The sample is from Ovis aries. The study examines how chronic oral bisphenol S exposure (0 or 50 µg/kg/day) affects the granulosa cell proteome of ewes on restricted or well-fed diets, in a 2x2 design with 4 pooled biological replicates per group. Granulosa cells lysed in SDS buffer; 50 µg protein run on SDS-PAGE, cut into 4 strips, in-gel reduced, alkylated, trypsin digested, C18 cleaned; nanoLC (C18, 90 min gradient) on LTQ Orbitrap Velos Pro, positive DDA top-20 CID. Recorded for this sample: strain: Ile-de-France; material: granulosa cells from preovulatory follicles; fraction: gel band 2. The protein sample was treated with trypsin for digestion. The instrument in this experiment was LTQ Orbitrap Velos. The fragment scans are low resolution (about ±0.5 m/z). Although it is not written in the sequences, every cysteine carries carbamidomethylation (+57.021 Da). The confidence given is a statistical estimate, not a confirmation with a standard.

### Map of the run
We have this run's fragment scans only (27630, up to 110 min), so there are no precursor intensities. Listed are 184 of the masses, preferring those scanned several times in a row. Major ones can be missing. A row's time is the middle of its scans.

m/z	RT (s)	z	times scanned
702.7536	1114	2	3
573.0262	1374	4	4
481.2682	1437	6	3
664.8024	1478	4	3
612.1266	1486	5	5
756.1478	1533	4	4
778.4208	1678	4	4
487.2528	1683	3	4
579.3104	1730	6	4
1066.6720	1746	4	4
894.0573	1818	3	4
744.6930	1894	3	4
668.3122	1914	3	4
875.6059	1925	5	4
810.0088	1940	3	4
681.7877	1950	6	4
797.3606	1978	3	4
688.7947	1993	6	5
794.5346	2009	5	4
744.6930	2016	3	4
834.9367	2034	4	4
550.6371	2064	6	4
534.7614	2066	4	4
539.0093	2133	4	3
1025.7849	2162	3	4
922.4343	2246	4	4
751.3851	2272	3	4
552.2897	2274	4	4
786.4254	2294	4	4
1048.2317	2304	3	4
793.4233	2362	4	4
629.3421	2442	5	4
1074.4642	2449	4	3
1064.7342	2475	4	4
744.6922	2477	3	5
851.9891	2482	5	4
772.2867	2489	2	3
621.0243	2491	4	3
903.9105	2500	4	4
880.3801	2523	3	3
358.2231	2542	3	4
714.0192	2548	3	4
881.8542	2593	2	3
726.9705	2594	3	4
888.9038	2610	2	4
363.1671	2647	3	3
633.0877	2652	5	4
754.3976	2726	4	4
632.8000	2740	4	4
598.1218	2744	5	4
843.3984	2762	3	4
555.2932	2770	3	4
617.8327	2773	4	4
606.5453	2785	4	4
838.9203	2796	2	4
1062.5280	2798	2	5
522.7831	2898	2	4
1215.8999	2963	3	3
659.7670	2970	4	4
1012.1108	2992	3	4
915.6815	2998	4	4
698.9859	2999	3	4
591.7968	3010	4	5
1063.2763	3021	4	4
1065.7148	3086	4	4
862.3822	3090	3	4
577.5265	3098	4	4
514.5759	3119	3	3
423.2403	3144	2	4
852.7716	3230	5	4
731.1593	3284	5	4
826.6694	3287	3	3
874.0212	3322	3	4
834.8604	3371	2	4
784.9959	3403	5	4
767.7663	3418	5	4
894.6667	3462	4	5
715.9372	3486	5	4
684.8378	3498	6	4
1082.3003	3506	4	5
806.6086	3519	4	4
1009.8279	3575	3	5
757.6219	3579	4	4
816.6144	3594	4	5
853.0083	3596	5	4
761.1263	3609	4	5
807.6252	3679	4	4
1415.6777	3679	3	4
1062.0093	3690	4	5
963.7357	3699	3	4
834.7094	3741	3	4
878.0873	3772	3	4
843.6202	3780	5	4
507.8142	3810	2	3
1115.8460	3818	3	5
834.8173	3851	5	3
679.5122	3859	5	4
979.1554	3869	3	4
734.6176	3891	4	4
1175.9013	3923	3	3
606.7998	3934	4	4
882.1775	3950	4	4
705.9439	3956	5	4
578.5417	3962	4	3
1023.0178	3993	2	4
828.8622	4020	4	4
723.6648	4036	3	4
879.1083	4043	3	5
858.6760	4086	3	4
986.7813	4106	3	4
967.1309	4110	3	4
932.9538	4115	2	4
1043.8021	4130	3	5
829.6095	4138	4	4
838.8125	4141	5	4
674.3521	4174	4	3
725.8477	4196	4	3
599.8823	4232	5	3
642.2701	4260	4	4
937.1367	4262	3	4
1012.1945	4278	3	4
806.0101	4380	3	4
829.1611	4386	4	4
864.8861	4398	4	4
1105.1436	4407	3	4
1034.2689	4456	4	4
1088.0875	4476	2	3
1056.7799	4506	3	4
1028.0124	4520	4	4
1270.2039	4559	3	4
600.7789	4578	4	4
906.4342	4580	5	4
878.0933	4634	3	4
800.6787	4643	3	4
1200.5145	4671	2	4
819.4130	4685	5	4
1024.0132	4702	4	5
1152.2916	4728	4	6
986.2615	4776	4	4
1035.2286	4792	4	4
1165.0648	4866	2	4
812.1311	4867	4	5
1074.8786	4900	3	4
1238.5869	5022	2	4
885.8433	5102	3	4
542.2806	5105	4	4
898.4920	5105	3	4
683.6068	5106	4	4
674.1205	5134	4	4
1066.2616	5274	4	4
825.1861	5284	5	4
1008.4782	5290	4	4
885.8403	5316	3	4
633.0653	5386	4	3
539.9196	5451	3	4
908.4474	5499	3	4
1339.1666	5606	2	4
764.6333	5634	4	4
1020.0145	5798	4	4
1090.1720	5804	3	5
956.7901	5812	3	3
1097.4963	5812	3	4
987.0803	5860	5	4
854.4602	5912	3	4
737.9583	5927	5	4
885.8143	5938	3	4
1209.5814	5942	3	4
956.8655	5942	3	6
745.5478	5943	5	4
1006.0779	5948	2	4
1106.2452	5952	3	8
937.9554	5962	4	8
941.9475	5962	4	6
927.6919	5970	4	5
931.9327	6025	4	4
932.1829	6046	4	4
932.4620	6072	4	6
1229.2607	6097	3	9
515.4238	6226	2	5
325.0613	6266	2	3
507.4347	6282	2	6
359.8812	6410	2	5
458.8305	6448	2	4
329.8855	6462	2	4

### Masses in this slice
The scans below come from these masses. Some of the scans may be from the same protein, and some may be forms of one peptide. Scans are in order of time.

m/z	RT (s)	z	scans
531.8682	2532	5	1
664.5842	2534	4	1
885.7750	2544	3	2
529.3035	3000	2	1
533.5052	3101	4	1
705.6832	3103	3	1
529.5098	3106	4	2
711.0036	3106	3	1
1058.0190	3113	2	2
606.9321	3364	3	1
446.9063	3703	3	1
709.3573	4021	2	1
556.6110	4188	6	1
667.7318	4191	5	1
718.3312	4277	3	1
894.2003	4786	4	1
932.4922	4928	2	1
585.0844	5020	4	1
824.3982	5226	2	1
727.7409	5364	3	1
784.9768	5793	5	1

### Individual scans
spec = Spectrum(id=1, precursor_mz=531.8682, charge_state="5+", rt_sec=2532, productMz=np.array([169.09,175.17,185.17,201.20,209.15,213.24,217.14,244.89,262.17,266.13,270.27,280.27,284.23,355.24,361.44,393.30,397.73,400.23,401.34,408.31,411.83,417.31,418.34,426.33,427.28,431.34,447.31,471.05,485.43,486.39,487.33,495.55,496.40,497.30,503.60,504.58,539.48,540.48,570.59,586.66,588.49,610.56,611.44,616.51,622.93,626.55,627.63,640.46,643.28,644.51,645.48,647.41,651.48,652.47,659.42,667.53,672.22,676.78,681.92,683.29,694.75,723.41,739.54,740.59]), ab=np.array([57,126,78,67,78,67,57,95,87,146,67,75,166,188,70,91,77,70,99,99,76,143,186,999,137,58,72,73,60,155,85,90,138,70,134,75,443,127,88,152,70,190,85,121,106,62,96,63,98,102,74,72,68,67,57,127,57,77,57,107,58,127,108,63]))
Peptide matches:
1) APDEEDHVLVLHKGNFDEALAAHK - 0.99
Source protein: Protein disulfide-isomerase (JEQ12_002549, A0A835ZYF0)
Peaks accounted for: y4 426.33, y5 539.48, y6 610.56, y3 355.24, y2 or b3 284.23, y4 M+1 427.28, y5 M+1 540.48, y7 739.54, y4-H2O 408.31, y6 M+1 611.44, b7 2+ 397.73, y5 2+ 270.27, y7 M+1 740.59

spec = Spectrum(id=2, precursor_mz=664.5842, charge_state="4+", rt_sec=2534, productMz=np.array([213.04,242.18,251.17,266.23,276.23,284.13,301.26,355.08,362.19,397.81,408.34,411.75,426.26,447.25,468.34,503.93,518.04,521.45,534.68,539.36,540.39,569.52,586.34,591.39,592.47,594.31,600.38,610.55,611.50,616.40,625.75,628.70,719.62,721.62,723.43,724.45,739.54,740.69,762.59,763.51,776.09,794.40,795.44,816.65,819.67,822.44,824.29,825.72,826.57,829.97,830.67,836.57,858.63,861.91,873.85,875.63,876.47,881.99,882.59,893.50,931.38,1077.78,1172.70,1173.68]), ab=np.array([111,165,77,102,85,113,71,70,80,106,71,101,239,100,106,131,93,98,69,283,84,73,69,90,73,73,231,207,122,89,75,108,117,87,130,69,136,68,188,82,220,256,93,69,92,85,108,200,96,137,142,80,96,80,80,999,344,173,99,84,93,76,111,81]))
Same neutral mass as scan 1, at another charge and at about the same time. The peaks in common include that scan's b7 2+, y3, y4, y5, y6 and y7.
Peptide matches:
1) APDEEDHVLVLHKGNFDEALAAHK - 0.99
Source protein: Protein disulfide-isomerase (JEQ12_002549, A0A835ZYF0)
Peaks accounted for: b8-H2O 875.63, b8-H2O M+1 876.47, y5 539.36, b7 794.40, y4 426.26, y14 2+ 776.09, y6 610.55, y15 2+ 825.72, y16 2+ 881.99, y22 3+ 829.97, y7 739.54, b9 2+ 503.93, y13 2+ 719.62, b3 or y2 284.13, y11 1172.70, b7 2+ 397.81, y2-H2O or b3-H2O 266.23, b8 2+ 447.25, y5-H2O 521.45, b7 M+1 795.44, b8 893.50, y5 M+1 540.39, y11 M+1 1173.68, y8-H2O 836.57, y4-H2O 408.34, y3 355.08, y15-H2O 2+ 816.65, y7 M+1 740.69

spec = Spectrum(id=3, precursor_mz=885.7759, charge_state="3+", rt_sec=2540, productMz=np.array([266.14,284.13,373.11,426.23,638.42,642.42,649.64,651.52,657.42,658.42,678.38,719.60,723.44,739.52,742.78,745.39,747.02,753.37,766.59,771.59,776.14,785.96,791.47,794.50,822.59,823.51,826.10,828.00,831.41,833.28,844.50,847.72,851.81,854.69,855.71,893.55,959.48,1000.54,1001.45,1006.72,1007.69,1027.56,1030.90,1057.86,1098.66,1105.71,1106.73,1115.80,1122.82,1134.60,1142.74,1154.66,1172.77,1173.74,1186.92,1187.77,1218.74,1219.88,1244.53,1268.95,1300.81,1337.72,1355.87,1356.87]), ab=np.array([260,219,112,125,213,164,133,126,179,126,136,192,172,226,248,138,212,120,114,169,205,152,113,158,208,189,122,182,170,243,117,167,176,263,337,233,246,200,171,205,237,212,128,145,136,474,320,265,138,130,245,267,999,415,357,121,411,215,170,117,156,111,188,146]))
Same neutral mass as scan 2, in a different charge state and at about the same time. The peaks in common include scan 2's b7, b8, y4, y7, y11, y13 2+ and y14 2+.
Peptide matches:
1) APDEEDHVLVLHKGNFDEALAAHK - 0.99
Source protein: Protein disulfide-isomerase (JEQ12_002549, A0A835ZYF0)
Peaks accounted for: y11 1172.77, b10 1105.71, y11 M+1 1173.74, b11 1218.74, y21 2+ or b22 2+ 1186.92, b10 M+1 1106.73, y11-H2O 1154.66, y10 or b20 2+ 1115.80, y8 854.69, b13 2+ 742.78, b8 893.55, y7 739.52, b3 or y2 284.13, b11 M+1 1219.88, y14 2+ 776.14, b9 1006.72, y18 2+ 1000.54, y13 2+ 719.60, b12 1355.87, b15 2+ 828.00, b6 657.42, y22 2+ 1244.53, b7 794.50, y12 1300.81, b12 M+1 1356.87, y19 2+ 1057.86, b12 2+ 678.38, y10-NH3 1098.66, y4 426.23

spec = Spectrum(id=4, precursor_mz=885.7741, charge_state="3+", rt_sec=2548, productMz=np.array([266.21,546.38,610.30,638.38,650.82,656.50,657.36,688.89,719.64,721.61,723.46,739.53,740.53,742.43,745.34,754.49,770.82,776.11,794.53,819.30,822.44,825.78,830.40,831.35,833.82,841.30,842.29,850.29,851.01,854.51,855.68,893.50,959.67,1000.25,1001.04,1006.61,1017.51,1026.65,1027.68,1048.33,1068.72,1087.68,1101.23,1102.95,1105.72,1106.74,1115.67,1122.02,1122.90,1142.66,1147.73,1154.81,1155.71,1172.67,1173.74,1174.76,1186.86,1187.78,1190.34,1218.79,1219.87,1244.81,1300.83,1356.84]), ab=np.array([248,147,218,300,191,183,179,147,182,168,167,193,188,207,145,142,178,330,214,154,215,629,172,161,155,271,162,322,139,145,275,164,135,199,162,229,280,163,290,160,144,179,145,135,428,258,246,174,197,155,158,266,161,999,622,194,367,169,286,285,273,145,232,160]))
Same precursor as scan 3 and at about the same time. Recurring here: that scan's b13 2+, y7, y8, y11, y12, y13 2+, y14 2+ and y18 2+.
Peptide matches:
1) APDEEDHVLVLHKGNFDEALAAHK - 0.99
Source protein: Protein disulfide-isomerase (JEQ12_002549, A0A835ZYF0)
Peaks accounted for: y11 1172.67, y15 2+ 825.78, y11 M+1 1173.74, b10 1105.72, y21 2+ or b22 2+ 1186.86, y14 2+ 776.11, b11 1218.79, b11 M+1 1219.87, b10 M+1 1106.74, b3-H2O or y2-H2O 266.21, y10 1115.67, y12 1300.83, b9 1006.61, b7 794.53, b13 2+ 742.43, y18 2+ 1000.25, y7 739.53, y13 2+ 719.64, b10-H2O 1087.68, b8 893.50, y8 854.51

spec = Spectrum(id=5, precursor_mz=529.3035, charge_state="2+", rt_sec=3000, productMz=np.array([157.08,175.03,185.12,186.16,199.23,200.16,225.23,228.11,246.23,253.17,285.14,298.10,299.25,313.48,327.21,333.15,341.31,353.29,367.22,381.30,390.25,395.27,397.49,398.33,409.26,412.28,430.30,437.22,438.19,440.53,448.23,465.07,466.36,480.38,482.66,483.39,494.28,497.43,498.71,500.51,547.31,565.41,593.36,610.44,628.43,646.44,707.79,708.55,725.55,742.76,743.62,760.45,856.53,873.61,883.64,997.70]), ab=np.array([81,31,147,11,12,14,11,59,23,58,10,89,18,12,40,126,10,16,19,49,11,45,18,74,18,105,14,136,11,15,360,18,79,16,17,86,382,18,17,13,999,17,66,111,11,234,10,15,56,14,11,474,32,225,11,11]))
Peptide matches:
1) ALLNVVDSAR - 0.99
Source protein: Phospholipase D family member 3 (PLD3, A0AC11BQP4)
Peaks accounted for: y5 547.31, y7 760.45, y9 2+ or b5-NH3 494.28, y4 448.23, y6 646.44, y8 873.61, b2 185.12, y8 2+ 437.22, y3 333.15, b6 610.44, b4 412.28, b3 298.10, a5 483.39, a2 or y1-H2O 157.08, b6-NH3 593.36, y2-H2O 228.11, b7 725.55, b4-NH3 395.27, y8-NH3 856.53, y1 175.03, y2 246.23

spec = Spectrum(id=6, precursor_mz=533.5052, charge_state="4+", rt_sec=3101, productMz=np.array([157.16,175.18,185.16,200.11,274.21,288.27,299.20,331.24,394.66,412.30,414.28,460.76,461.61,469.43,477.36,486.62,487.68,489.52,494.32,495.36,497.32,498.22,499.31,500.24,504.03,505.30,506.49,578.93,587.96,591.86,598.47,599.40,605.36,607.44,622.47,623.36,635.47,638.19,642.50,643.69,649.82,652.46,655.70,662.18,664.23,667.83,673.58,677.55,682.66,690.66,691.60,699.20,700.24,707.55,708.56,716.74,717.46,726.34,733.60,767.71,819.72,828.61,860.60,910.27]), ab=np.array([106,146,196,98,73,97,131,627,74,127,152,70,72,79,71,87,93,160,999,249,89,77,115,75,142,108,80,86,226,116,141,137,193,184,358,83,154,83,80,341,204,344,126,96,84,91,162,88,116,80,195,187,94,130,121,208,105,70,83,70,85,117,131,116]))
Peptide matches:
1) LAKVDATEESDLAQQYGVR with a calcium ion in place of two protons (+37.947 Da) (unlocalised) - 0.90
Source protein: Protein disulfide-isomerase (JEQ12_002549, A0A835ZYF0)
Peaks accounted for: y4 494.32, y3 331.24, y5 622.47, y11 2+ 652.46, y4 M+1 495.36, y10 2+ 587.96, b2 185.16, b13 2+ 691.60, y5-NH3 605.36, y1 175.18, b6 598.47, y15 2+ 860.60, b4 412.30, y16 2+ 910.27, y5 M+1 623.36, y2 274.21, y4-NH3 477.36, y13 2+ 767.71

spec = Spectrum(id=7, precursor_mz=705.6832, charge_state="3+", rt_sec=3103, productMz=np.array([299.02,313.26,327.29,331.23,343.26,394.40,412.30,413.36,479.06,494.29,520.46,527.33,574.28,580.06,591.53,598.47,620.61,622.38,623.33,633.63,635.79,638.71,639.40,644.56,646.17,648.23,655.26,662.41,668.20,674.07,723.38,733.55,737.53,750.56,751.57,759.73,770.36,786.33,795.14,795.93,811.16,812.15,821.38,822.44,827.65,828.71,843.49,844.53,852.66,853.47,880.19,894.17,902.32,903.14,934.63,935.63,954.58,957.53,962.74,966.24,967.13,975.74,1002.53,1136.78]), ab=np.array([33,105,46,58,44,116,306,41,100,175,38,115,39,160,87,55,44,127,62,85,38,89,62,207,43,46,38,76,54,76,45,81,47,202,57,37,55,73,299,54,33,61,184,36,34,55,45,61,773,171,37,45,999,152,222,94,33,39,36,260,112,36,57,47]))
Compared with scan 6, this peptide measures about 15.96 Da lighter. Recurring here: scan 6's b4, b6, y3, y4 and y5. Moved by the same mass, divided by the ion's charge: that scan's y10 2+ to 580.06, y15 2+ to 852.66, y16 2+ to 902.32.
Peptide matches:
1) LAKVDATEESDLAQQYGVR plus a sodium ion in place of a proton (+21.982 Da), site not determined - 0.90
Source protein: Protein disulfide-isomerase (JEQ12_002549, A0A835ZYF0)
Peaks accounted for: y16 2+ 902.32, y15 2+ 852.66, b4 412.30, y14 2+ 795.14, y17 2+ 966.24, y8 934.63, y11 2+ or y17 3+ 644.56, y6 or y13-H2O 2+ 750.56, y7 821.38, y4 494.29, y10 2+ 580.06, y5 622.38, b4-H2O 394.40, b5 527.33, b3 313.26, y8 M+1 935.63, b11 2+ 591.53, y5 M+1 623.33, y3 331.23, b6 598.47, b4 M+1 413.36, b9 957.53, y7 M+1 822.44

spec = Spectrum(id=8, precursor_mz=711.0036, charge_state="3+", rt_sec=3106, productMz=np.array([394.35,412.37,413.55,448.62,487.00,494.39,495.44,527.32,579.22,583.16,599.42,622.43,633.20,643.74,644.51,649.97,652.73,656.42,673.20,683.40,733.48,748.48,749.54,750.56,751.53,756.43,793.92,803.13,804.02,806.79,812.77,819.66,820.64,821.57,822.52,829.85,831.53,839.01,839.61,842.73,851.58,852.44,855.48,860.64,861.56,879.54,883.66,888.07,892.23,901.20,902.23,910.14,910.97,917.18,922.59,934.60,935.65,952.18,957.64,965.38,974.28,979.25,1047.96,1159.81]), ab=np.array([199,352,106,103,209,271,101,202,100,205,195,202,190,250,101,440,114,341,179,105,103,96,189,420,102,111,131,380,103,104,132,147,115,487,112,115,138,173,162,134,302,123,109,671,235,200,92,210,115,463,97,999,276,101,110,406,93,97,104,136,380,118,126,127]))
The same neutral mass as scan 6, in a different charge state and at about the same time. Shared peaks include that scan's b4, y4, y5, y15 2+ and y16 2+.
Peptide matches:
1) LAKVDATEESDLAQQYGVR plus a calcium ion in place of two protons (+37.947 Da), site not determined - 0.90
Source protein: Protein disulfide-isomerase (JEQ12_002549, A0A835ZYF0)
Peaks accounted for: y16 2+ 910.14, y15 2+ 860.64, y7 821.57, b16 2+ 901.20, y17 3+ 649.97, y6 750.56, y8 934.60, y14 2+ 803.13, y17 2+ 974.28, b4 412.37, y4 494.39, y5 622.43, b5 527.32, b4-H2O 394.35, b11 2+ 599.42, b15 2+ 819.66, b18 2+ 979.25, y7 M+1 822.52, b4 M+1 413.55, b9 957.64, y6-NH3 733.48, y6 M+1 751.53, y4 M+1 495.44, y8 M+1 935.65

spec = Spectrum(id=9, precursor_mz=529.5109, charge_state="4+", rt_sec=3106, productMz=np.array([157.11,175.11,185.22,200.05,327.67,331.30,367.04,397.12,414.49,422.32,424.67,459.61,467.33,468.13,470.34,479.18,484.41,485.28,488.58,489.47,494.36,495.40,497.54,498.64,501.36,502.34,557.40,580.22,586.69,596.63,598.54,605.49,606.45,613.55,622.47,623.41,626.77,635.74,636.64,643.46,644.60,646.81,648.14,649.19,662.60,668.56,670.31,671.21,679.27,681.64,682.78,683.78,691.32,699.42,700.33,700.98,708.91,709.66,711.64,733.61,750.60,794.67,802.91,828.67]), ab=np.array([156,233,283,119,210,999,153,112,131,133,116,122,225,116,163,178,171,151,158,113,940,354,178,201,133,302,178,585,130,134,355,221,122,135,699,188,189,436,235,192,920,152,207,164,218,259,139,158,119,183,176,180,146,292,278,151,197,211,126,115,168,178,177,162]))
Same neutral mass as scan 7, at another charge and at about the same time. Shared peaks include that scan's b6, y3, y4, y5 and y10 2+.
Peptide matches:
1) LAKVDATEESDLAQQYGVR and a sodium ion in place of a proton (+21.982 Da), position not fixed by the fragments - 0.90
Source protein: Protein disulfide-isomerase (JEQ12_002549, A0A835ZYF0)
Peaks accounted for: y3 331.30, y4 494.36, y11 2+ or y17 3+ 644.60, y5 622.47, y10 2+ 580.22, b6 598.54, y4 M+1 495.40, b7 699.42, b2 185.22, y1 175.11, b12 2+ 648.14, y12 2+ 708.91, y5 M+1 623.41, y6 or y13-H2O 2+ 750.60

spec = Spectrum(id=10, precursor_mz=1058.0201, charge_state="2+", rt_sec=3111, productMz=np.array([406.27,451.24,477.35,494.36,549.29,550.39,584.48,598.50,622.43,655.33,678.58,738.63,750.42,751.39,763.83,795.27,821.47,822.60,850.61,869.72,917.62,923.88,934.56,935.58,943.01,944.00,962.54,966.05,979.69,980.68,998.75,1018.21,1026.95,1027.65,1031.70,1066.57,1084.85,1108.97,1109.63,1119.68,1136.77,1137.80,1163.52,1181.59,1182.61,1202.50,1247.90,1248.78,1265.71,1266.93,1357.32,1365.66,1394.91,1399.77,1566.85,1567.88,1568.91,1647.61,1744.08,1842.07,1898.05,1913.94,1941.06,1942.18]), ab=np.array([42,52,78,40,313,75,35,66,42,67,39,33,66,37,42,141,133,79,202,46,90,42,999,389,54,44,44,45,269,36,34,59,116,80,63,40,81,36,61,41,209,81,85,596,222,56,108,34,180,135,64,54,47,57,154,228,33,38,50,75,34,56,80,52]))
Same neutral mass as scan 7, in a different charge state and at about the same time. A modification may sit on another residue here, which would move the fragments between the two sites. Shared peaks include scan 7's y4, y5, y7, y8 and y17 2+.
Peptide matches:
1) LAKVDATEESDLAQQYGVR with a sodium ion in place of a proton (+21.982 Da); the site is not settled - 0.90
Source protein: Protein disulfide-isomerase (JEQ12_002549, A0A835ZYF0)
Peaks accounted for: y8 934.56, b11 1181.59, y8 M+1 935.58, b5 549.29, b9 979.69, b11 M+1 1182.61, y10 1136.77, b8 850.61, y11 1265.71, y14 1566.85, y7 821.47, y8-NH3 917.62, b11-H2O 1163.52, y10 M+1 1137.80, b18 1941.06, y4-NH3 477.35, b5 M+1 550.39, b17 1842.07, y6 750.42, y9-H2O 1031.70, y17-NH3 1913.94, b13 1365.66, b18 M+1 1942.18, y12 1394.91, y17 2+ 966.05, b9-NH3 962.54, y5 622.43, y10-NH3 1119.68, y4 494.36, b10 1066.57, y6 M+1 751.39, b9 M+1 980.68

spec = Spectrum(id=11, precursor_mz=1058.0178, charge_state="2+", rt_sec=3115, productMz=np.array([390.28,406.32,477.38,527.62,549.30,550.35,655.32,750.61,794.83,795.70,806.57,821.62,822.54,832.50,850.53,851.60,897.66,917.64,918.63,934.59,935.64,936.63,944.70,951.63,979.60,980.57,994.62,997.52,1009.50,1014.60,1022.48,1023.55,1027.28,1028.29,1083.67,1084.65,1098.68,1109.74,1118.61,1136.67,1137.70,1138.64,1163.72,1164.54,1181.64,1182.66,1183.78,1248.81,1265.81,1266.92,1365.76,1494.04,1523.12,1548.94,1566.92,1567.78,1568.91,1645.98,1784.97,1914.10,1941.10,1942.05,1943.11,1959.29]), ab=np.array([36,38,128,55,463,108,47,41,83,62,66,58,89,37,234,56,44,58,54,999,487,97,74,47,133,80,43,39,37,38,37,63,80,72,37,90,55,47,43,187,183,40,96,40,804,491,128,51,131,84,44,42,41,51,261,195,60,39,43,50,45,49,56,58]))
The same precursor as scan 10 and at about the same time. The peaks in common include that scan's b13, b18, y6, y7, y8, y10, y11 and y14.
Peptide matches:
1) LAKVDATEESDLAQQYGVR and a sodium ion in place of a proton (+21.982 Da), position not fixed by the fragments - 0.90
Source protein: Protein disulfide-isomerase (JEQ12_002549, A0A835ZYF0)
Peaks accounted for: y8 934.59, b11 1181.64, b11 M+1 1182.66, y8 M+1 935.64, b5 549.30, y14 1566.92, b8 850.53, y14 M+1 1567.78, y10 1136.67, b9 979.60, y11 1265.81, y4-NH3 477.38, b5 M+1 550.35, b11-H2O 1163.72, a8 822.54, y11 M+1 1266.92, b9 M+1 980.57, y7 821.62, y8-NH3 917.64, b8 M+1 851.60, y11-NH3 1248.81, y14-H2O 1548.94, y17-NH3 1914.10, b18 M+1 1942.05, a9 951.63, b18 1941.10, b13 1365.76, b16 1784.97, y10-H2O 1118.61, y6 750.61, b8-H2O 832.50

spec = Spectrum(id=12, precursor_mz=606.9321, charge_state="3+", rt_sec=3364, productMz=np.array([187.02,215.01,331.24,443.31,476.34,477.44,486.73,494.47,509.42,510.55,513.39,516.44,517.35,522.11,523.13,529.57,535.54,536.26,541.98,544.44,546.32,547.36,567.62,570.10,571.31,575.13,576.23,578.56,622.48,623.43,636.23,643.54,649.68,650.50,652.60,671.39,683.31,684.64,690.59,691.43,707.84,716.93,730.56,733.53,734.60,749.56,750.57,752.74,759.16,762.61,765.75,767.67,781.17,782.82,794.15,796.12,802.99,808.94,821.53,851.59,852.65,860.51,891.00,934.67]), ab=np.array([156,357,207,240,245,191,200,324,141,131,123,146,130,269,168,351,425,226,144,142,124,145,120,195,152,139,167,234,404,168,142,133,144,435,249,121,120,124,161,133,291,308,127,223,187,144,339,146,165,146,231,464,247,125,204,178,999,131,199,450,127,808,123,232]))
Compared with scan 8, this peptide measures about 312.21 Da lighter. Recurring here: that scan's y4, y5, y6, y7, y8, y14 2+ and y15 2+. Moved by the same mass, divided by the ion's charge: that scan's b5 to 215.01 (b2 here), b11 2+ to 443.31 (b8 2+ here).
Peptide matches:
1) VDATEESDLAQQYGVR, carrying a calcium ion in place of two protons (+37.947 Da) at an undetermined site - 0.90
Source protein: Protein disulfide-isomerase (JEQ12_002549, A0A835ZYF0)
Peaks accounted for: y14 2+ 802.99, y15 2+ 860.51, y13 2+ 767.67, b10 2+ 535.54, y5 622.48, b2 215.01, y6 750.57, y4 494.47, y12 2+ 716.93, y11 2+ 652.60, b8 2+ 443.31, y8 934.67, y6-NH3 733.53, y3 331.24, y7 821.53, y5 M+1 623.43, b5 516.44, b6 683.31

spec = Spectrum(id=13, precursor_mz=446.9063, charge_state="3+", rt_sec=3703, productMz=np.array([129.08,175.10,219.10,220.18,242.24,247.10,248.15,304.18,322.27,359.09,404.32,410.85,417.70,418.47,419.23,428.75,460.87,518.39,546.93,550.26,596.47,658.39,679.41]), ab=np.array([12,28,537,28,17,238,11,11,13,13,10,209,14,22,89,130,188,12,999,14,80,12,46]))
Peptide matches:
1) FVGDIKEDLFR - 0.99
Source protein: Cholesterol side-chain cleavage enzyme, mitochondrial (CYP11A1, P79202)
Peaks accounted for: y9 2+ 546.93, a2 219.10, b2 247.10, y7 2+ 460.87, b4 419.23, y10 2+ 596.47, y5 679.41, y1 175.10

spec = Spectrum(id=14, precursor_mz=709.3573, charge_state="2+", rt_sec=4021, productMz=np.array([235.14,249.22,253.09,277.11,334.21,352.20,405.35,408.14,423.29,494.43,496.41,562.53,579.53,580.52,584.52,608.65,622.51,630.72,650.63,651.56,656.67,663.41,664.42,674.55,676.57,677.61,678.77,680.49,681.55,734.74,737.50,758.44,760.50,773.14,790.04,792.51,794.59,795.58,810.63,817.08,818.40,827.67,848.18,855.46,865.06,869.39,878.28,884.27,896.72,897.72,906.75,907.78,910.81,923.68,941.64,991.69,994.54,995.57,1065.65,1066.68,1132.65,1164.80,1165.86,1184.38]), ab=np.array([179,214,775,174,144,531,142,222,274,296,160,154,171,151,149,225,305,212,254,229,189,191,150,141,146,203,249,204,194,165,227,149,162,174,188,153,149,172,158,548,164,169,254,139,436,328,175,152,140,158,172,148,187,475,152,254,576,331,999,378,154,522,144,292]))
Peptide matches:
1) DHVAAWDTIFNK isolated at M+1 - 0.90
Source protein: Cholesterol side-chain cleavage enzyme, mitochondrial (CYP11A1, P79202)
Peaks accounted for: y9 1065.65, b2 253.09, y8 994.54, b3 352.20, y10 1164.80, y7 923.68, y9 M+1 1066.68, y8 M+1 995.57, y5 622.51, b5 494.43, b4 423.29, b9-H2O 991.69, y6 737.50, y3 408.14, b6 680.49, b2-H2O 235.14, b7 795.58, b3-H2O 334.21, y10 M+1 1165.86, b4-H2O 405.35

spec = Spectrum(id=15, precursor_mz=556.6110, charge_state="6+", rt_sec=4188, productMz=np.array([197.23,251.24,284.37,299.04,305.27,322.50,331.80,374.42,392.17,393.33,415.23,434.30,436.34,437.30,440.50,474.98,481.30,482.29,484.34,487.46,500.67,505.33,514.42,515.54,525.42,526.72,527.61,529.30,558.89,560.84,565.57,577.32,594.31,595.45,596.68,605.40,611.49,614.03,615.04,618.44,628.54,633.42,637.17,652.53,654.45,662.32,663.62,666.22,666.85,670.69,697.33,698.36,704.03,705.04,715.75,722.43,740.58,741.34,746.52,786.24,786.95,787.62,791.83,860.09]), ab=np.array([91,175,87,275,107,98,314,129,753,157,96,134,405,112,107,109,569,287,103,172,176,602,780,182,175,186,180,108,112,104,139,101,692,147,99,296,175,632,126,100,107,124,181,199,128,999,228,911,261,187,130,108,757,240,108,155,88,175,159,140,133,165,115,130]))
Peptide matches:
1) HLDDLKGTFAQLSELHCDKLHVDPENFR - 0.99
Source protein: Hemoglobin subunit beta (HBB, P02075) (or a close relative)
Peaks accounted for: y5 662.32, y16 3+ 666.22, b9 2+ 514.42, y17 3+ 704.03, b5 594.31, b11 2+ 614.03, b4 481.30, y3 436.34, y5 2+ 331.80, b12 2+ 670.69, b2 251.24, b6 722.43, b5 M+1 595.45, y3 M+1 437.30

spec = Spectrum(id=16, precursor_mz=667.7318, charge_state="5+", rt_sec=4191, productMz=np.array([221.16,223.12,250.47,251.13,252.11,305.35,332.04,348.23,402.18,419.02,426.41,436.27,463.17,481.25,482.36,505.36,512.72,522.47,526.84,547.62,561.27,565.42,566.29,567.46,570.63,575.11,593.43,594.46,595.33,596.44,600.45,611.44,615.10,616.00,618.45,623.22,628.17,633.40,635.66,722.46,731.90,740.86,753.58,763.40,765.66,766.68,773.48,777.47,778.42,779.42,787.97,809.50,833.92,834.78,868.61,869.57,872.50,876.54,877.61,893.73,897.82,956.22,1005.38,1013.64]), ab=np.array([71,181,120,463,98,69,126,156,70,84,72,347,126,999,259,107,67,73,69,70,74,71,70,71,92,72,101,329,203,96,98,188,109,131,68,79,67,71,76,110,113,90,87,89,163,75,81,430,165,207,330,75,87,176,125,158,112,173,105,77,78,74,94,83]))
The same neutral mass as scan 15, at another charge and at about the same time. The peaks in common include that scan's b2, b4, b6 and y3.
Peptide matches:
1) HLDDLKGTFAQLSELHCDKLHVDPENFR - 0.99
Source protein: Hemoglobin subunit beta (HBB, P02075) (or a close relative)
Peaks accounted for: b4 481.25, b2 251.13, y6 777.47, y3 436.27, b4 M+1 482.36, b7 779.42, a2 223.12, y7 876.54, y12 2+ 765.66, b3-H2O 348.23, b4-H2O 463.17, b6 722.46, y7 M+1 877.61, y13 2+ 833.92, y8 1013.64, y4 565.42

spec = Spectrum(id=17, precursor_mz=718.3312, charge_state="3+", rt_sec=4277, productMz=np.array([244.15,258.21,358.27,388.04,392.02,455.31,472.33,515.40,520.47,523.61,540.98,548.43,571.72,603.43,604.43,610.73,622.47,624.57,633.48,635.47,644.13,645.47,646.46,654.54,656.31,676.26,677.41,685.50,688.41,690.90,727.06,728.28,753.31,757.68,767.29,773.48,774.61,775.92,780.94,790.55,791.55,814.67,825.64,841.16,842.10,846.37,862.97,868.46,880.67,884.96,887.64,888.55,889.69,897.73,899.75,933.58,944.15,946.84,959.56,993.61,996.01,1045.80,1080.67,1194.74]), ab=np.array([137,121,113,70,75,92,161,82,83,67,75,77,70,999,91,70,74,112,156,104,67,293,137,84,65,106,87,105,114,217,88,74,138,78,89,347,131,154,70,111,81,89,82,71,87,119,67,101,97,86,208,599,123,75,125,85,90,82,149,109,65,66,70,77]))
Peptide matches:
1) FFEHFGDLSNADAVMNNPK - 0.99
Source protein: Hemoglobin subunit beta (HBB, P02075) (or a close relative)
Peaks accounted for: y5 603.43, y8 888.55, y7 773.48, b12 2+ 690.90, y4 472.33, b11 2+ 633.48, b14 2+ 775.92, y9 959.56, y2 244.15, y7 M+1 774.61, y8 M+1 889.69, y3 358.27, b11-H2O 2+ 624.57, b8 993.61, y4-NH3 455.31, y5 M+1 604.43, b10 1194.74, b9 2+ 540.98, b9 1080.67

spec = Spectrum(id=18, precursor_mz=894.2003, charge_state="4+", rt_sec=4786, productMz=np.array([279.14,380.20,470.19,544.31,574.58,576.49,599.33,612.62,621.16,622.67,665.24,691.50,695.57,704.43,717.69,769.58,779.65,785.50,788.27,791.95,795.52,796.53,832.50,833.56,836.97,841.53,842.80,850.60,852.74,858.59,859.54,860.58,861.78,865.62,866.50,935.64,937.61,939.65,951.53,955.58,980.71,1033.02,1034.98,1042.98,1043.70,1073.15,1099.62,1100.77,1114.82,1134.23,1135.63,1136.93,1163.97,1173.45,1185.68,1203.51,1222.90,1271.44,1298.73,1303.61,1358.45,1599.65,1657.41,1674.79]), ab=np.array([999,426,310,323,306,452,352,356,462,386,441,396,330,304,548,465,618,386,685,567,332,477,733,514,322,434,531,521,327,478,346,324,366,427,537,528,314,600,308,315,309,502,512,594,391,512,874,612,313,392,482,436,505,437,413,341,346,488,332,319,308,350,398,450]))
Peptide matches: not identified

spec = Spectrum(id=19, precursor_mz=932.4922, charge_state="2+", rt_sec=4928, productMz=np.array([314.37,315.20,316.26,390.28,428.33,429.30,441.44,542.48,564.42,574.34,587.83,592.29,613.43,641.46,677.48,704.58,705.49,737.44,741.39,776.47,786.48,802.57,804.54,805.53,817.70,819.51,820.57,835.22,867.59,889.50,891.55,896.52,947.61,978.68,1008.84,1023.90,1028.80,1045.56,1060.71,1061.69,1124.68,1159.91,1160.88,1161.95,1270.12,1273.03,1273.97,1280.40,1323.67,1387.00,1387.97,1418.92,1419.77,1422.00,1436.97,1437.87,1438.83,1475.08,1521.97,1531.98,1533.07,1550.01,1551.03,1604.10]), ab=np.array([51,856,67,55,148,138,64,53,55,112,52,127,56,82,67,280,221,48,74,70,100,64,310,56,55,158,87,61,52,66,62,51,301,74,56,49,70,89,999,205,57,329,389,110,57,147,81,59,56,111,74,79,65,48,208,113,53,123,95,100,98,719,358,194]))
Peptide matches:
1) YPESDLVLQDYLIPAK - 0.99
Source protein: Cholesterol side-chain cleavage enzyme, mitochondrial (CYP11A1, P79202)
Peaks accounted for: y9 1060.71, y3 315.20, b13 1550.01, b10 1160.88, b13 M+1 1551.03, y10 1159.91, b7 804.54, y8 947.61, y6 704.58, b12 1436.97, y9 M+1 1061.69, y14 1604.10, y7 819.51, y4 428.33, y11 1273.03, b5 592.29, y13 1475.08, b12 M+1 1437.87, b5-H2O 574.34, b10 M+1 1161.95, b7-H2O 786.48, b13-H2O 1531.98, b13-H2O M+1 1533.07, a13 1521.97, b9 1045.56, y7 M+1 820.57, y11 M+1 1273.97, b12-H2O 1418.92, a7 776.47, b9-NH3 1028.80, a6 677.48, b7 M+1 805.53, b11 1323.67, b3 390.28, a5 564.42

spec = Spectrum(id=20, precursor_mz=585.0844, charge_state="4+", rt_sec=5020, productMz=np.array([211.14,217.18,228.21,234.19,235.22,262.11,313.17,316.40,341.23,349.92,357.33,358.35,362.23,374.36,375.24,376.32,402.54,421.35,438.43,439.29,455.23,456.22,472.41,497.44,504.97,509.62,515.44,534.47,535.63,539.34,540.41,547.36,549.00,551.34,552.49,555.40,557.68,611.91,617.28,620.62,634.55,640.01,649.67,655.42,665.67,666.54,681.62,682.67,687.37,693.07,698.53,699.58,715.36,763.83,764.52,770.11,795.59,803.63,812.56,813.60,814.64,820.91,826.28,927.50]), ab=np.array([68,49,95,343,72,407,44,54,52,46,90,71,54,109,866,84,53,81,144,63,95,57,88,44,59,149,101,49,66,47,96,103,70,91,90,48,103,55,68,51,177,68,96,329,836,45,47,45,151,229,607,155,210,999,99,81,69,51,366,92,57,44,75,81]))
Peptide matches:
1) NFIPLLNPVSQDFVSLLHKR - 0.90
Source protein: Cholesterol side-chain cleavage enzyme, mitochondrial (CYP11A1, P79202)
Peaks accounted for: y13 2+ 763.83, b3 375.24, y11 2+ 665.67, b6 698.53, b2 262.11, b7 812.56, a2 234.19, y17 3+ 655.42, y18 3+ 693.07, y12 2+ 715.36, b6 M+1 699.58, y13 3+ 509.62, y14 3+ 547.36, b4-NH3 or b8 2+ 455.23, b7 M+1 813.60, b3-H2O 357.33, b4 472.41, b3 M+1 376.32, b7-NH3 795.59

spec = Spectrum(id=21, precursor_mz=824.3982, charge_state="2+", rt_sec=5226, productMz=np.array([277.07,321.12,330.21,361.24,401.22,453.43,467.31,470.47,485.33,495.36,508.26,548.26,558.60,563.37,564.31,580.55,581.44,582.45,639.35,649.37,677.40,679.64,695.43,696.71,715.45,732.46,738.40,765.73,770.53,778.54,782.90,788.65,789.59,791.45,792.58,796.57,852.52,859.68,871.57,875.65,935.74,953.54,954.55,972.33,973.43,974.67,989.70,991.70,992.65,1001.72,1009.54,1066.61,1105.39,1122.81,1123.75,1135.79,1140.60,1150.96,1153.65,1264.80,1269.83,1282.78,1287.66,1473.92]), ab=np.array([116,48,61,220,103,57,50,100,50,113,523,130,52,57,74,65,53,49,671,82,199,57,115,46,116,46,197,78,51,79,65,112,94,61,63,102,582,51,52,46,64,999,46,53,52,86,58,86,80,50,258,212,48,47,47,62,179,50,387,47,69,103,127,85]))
Peptide matches:
1) FAFESITNVMFGER - 0.99
Source protein: Cholesterol side-chain cleavage enzyme, mitochondrial (CYP11A1, P79202)
Peaks accounted for: y8 953.54, y5 639.35, y7 852.52, y4 508.26, y10 1153.65, b9 1009.54, y3 361.24, y9 1066.61, b6-H2O 677.40, y6 738.40, b10 1140.60, b11 1287.66, y12 2+ 715.45, b6 695.43, b4 495.36, y11 1282.78, b7 796.57, b9-H2O 991.70, b13 1473.92, b7-H2O 778.54, b5-H2O 564.31, a4 467.31, y11-H2O 1264.80, y8 M+1 954.55

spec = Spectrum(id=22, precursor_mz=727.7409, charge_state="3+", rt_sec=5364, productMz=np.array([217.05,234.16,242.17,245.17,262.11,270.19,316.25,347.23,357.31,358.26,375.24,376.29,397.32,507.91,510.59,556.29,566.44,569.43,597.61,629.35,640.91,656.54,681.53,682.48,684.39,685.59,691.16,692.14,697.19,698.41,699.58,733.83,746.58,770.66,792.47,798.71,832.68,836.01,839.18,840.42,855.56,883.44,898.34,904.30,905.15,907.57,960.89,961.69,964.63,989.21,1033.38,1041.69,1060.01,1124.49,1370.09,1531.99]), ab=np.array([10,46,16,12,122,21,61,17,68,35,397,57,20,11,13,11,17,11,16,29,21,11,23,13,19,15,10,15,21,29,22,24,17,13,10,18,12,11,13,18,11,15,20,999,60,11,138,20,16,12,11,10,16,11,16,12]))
Against scan 20, the neutral mass is about 156.11 Da lighter. The peaks in common include that scan's b2, b3 and b6. Moved by the same mass, divided by the ion's charge: that scan's y18 3+ to 640.91 (y17 3+ here).
Peptide matches:
1) NFIPLLNPVSQDFVSLLHK - 0.99
Source protein: Cholesterol side-chain cleavage enzyme, mitochondrial (CYP11A1, P79202)
Peaks accounted for: y16 2+ 904.30, b3 375.24, y17 2+ 960.89, b2 262.11, b3 M+1 376.29, a2 234.16, b6 698.41, b6-NH3 681.53, y17 3+ 640.91, y3 397.32, b6-NH3 M+1 682.48

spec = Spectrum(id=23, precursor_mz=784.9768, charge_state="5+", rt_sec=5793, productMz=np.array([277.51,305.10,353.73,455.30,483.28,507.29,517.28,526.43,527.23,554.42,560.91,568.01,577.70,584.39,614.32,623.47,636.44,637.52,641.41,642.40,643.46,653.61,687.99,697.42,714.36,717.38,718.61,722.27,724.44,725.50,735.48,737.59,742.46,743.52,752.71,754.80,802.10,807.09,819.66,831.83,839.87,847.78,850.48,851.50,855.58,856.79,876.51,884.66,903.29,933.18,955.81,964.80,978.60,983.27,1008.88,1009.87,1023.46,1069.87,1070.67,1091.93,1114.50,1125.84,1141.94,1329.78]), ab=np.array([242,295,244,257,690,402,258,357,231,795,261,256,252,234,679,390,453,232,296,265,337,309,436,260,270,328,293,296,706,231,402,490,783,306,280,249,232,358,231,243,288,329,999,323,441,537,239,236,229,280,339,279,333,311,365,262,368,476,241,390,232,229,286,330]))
Peptide matches: unidentified

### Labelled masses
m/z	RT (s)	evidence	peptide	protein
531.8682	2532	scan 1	APDEEDHVLVLHKGNFDEALAAHK	Protein disulfide-isomerase (A0A835ZYF0)
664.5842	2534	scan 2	APDEEDHVLVLHKGNFDEALAAHK	Protein disulfide-isomerase (A0A835ZYF0)
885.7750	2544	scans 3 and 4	APDEEDHVLVLHKGNFDEALAAHK	Protein disulfide-isomerase (A0A835ZYF0)
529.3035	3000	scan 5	ALLNVVDSAR	PLD3
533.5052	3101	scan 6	LAKVDATEESDLAQQYGVR and a calcium ion in place of two protons (+37.947 Da), position not fixed by the fragments	Protein disulfide-isomerase (A0A835ZYF0)
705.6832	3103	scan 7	LAKVDATEESDLAQQYGVR and a sodium ion in place of a proton (+21.982 Da), position not fixed by the fragments	Protein disulfide-isomerase (A0A835ZYF0)
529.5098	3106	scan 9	LAKVDATEESDLAQQYGVR, carrying a sodium ion in place of a proton (+21.982 Da) at an undetermined site	Protein disulfide-isomerase (A0A835ZYF0)
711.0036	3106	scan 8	LAKVDATEESDLAQQYGVR with a calcium ion in place of two protons (+37.947 Da) (unlocalised)	Protein disulfide-isomerase (A0A835ZYF0)
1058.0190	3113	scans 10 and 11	LAKVDATEESDLAQQYGVR plus a sodium ion in place of a proton (+21.982 Da), site not determined	Protein disulfide-isomerase (A0A835ZYF0)
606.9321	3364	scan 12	VDATEESDLAQQYGVR with a calcium ion in place of two protons (+37.947 Da) (unlocalised)	Protein disulfide-isomerase (A0A835ZYF0)
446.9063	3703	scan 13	FVGDIKEDLFR	CYP11A1
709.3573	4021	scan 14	DHVAAWDTIFNK isolated at M+1	CYP11A1
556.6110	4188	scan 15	HLDDLKGTFAQLSELHCDKLHVDPENFR	HBB (or a close relative)
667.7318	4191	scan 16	HLDDLKGTFAQLSELHCDKLHVDPENFR	HBB (or a close relative)
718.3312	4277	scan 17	FFEHFGDLSNADAVMNNPK	HBB (or a close relative)
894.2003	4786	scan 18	unknown	-
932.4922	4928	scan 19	YPESDLVLQDYLIPAK	CYP11A1
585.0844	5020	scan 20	NFIPLLNPVSQDFVSLLHKR	CYP11A1
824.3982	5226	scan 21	FAFESITNVMFGER	CYP11A1
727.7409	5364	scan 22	NFIPLLNPVSQDFVSLLHK	CYP11A1
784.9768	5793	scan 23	unknown	-

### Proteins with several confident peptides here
- Scans 1, 2, 3, 4, 6, 7, 8, 9, 10, 11 and 12: 3 peptides of Protein disulfide-isomerase (JEQ12_002549, A0A835ZYF0). These scans cover residues 21-44 and 81-99 of its 813 residues.
- Scans 13, 14, 19, 20, 21 and 22: 6 peptides of Cholesterol side-chain cleavage enzyme, mitochondrial (CYP11A1, P79202). These scans cover residues 166-185, 194-218, 265-276 and 396-411 of its 520 residues.
- Scans 15, 16 and 17: 2 peptides of Hemoglobin subunit beta (HBB, P02075). These scans cover residues 40-58 and 76-103 of its 145 residues. 1 of the peptides could also come from a close relative.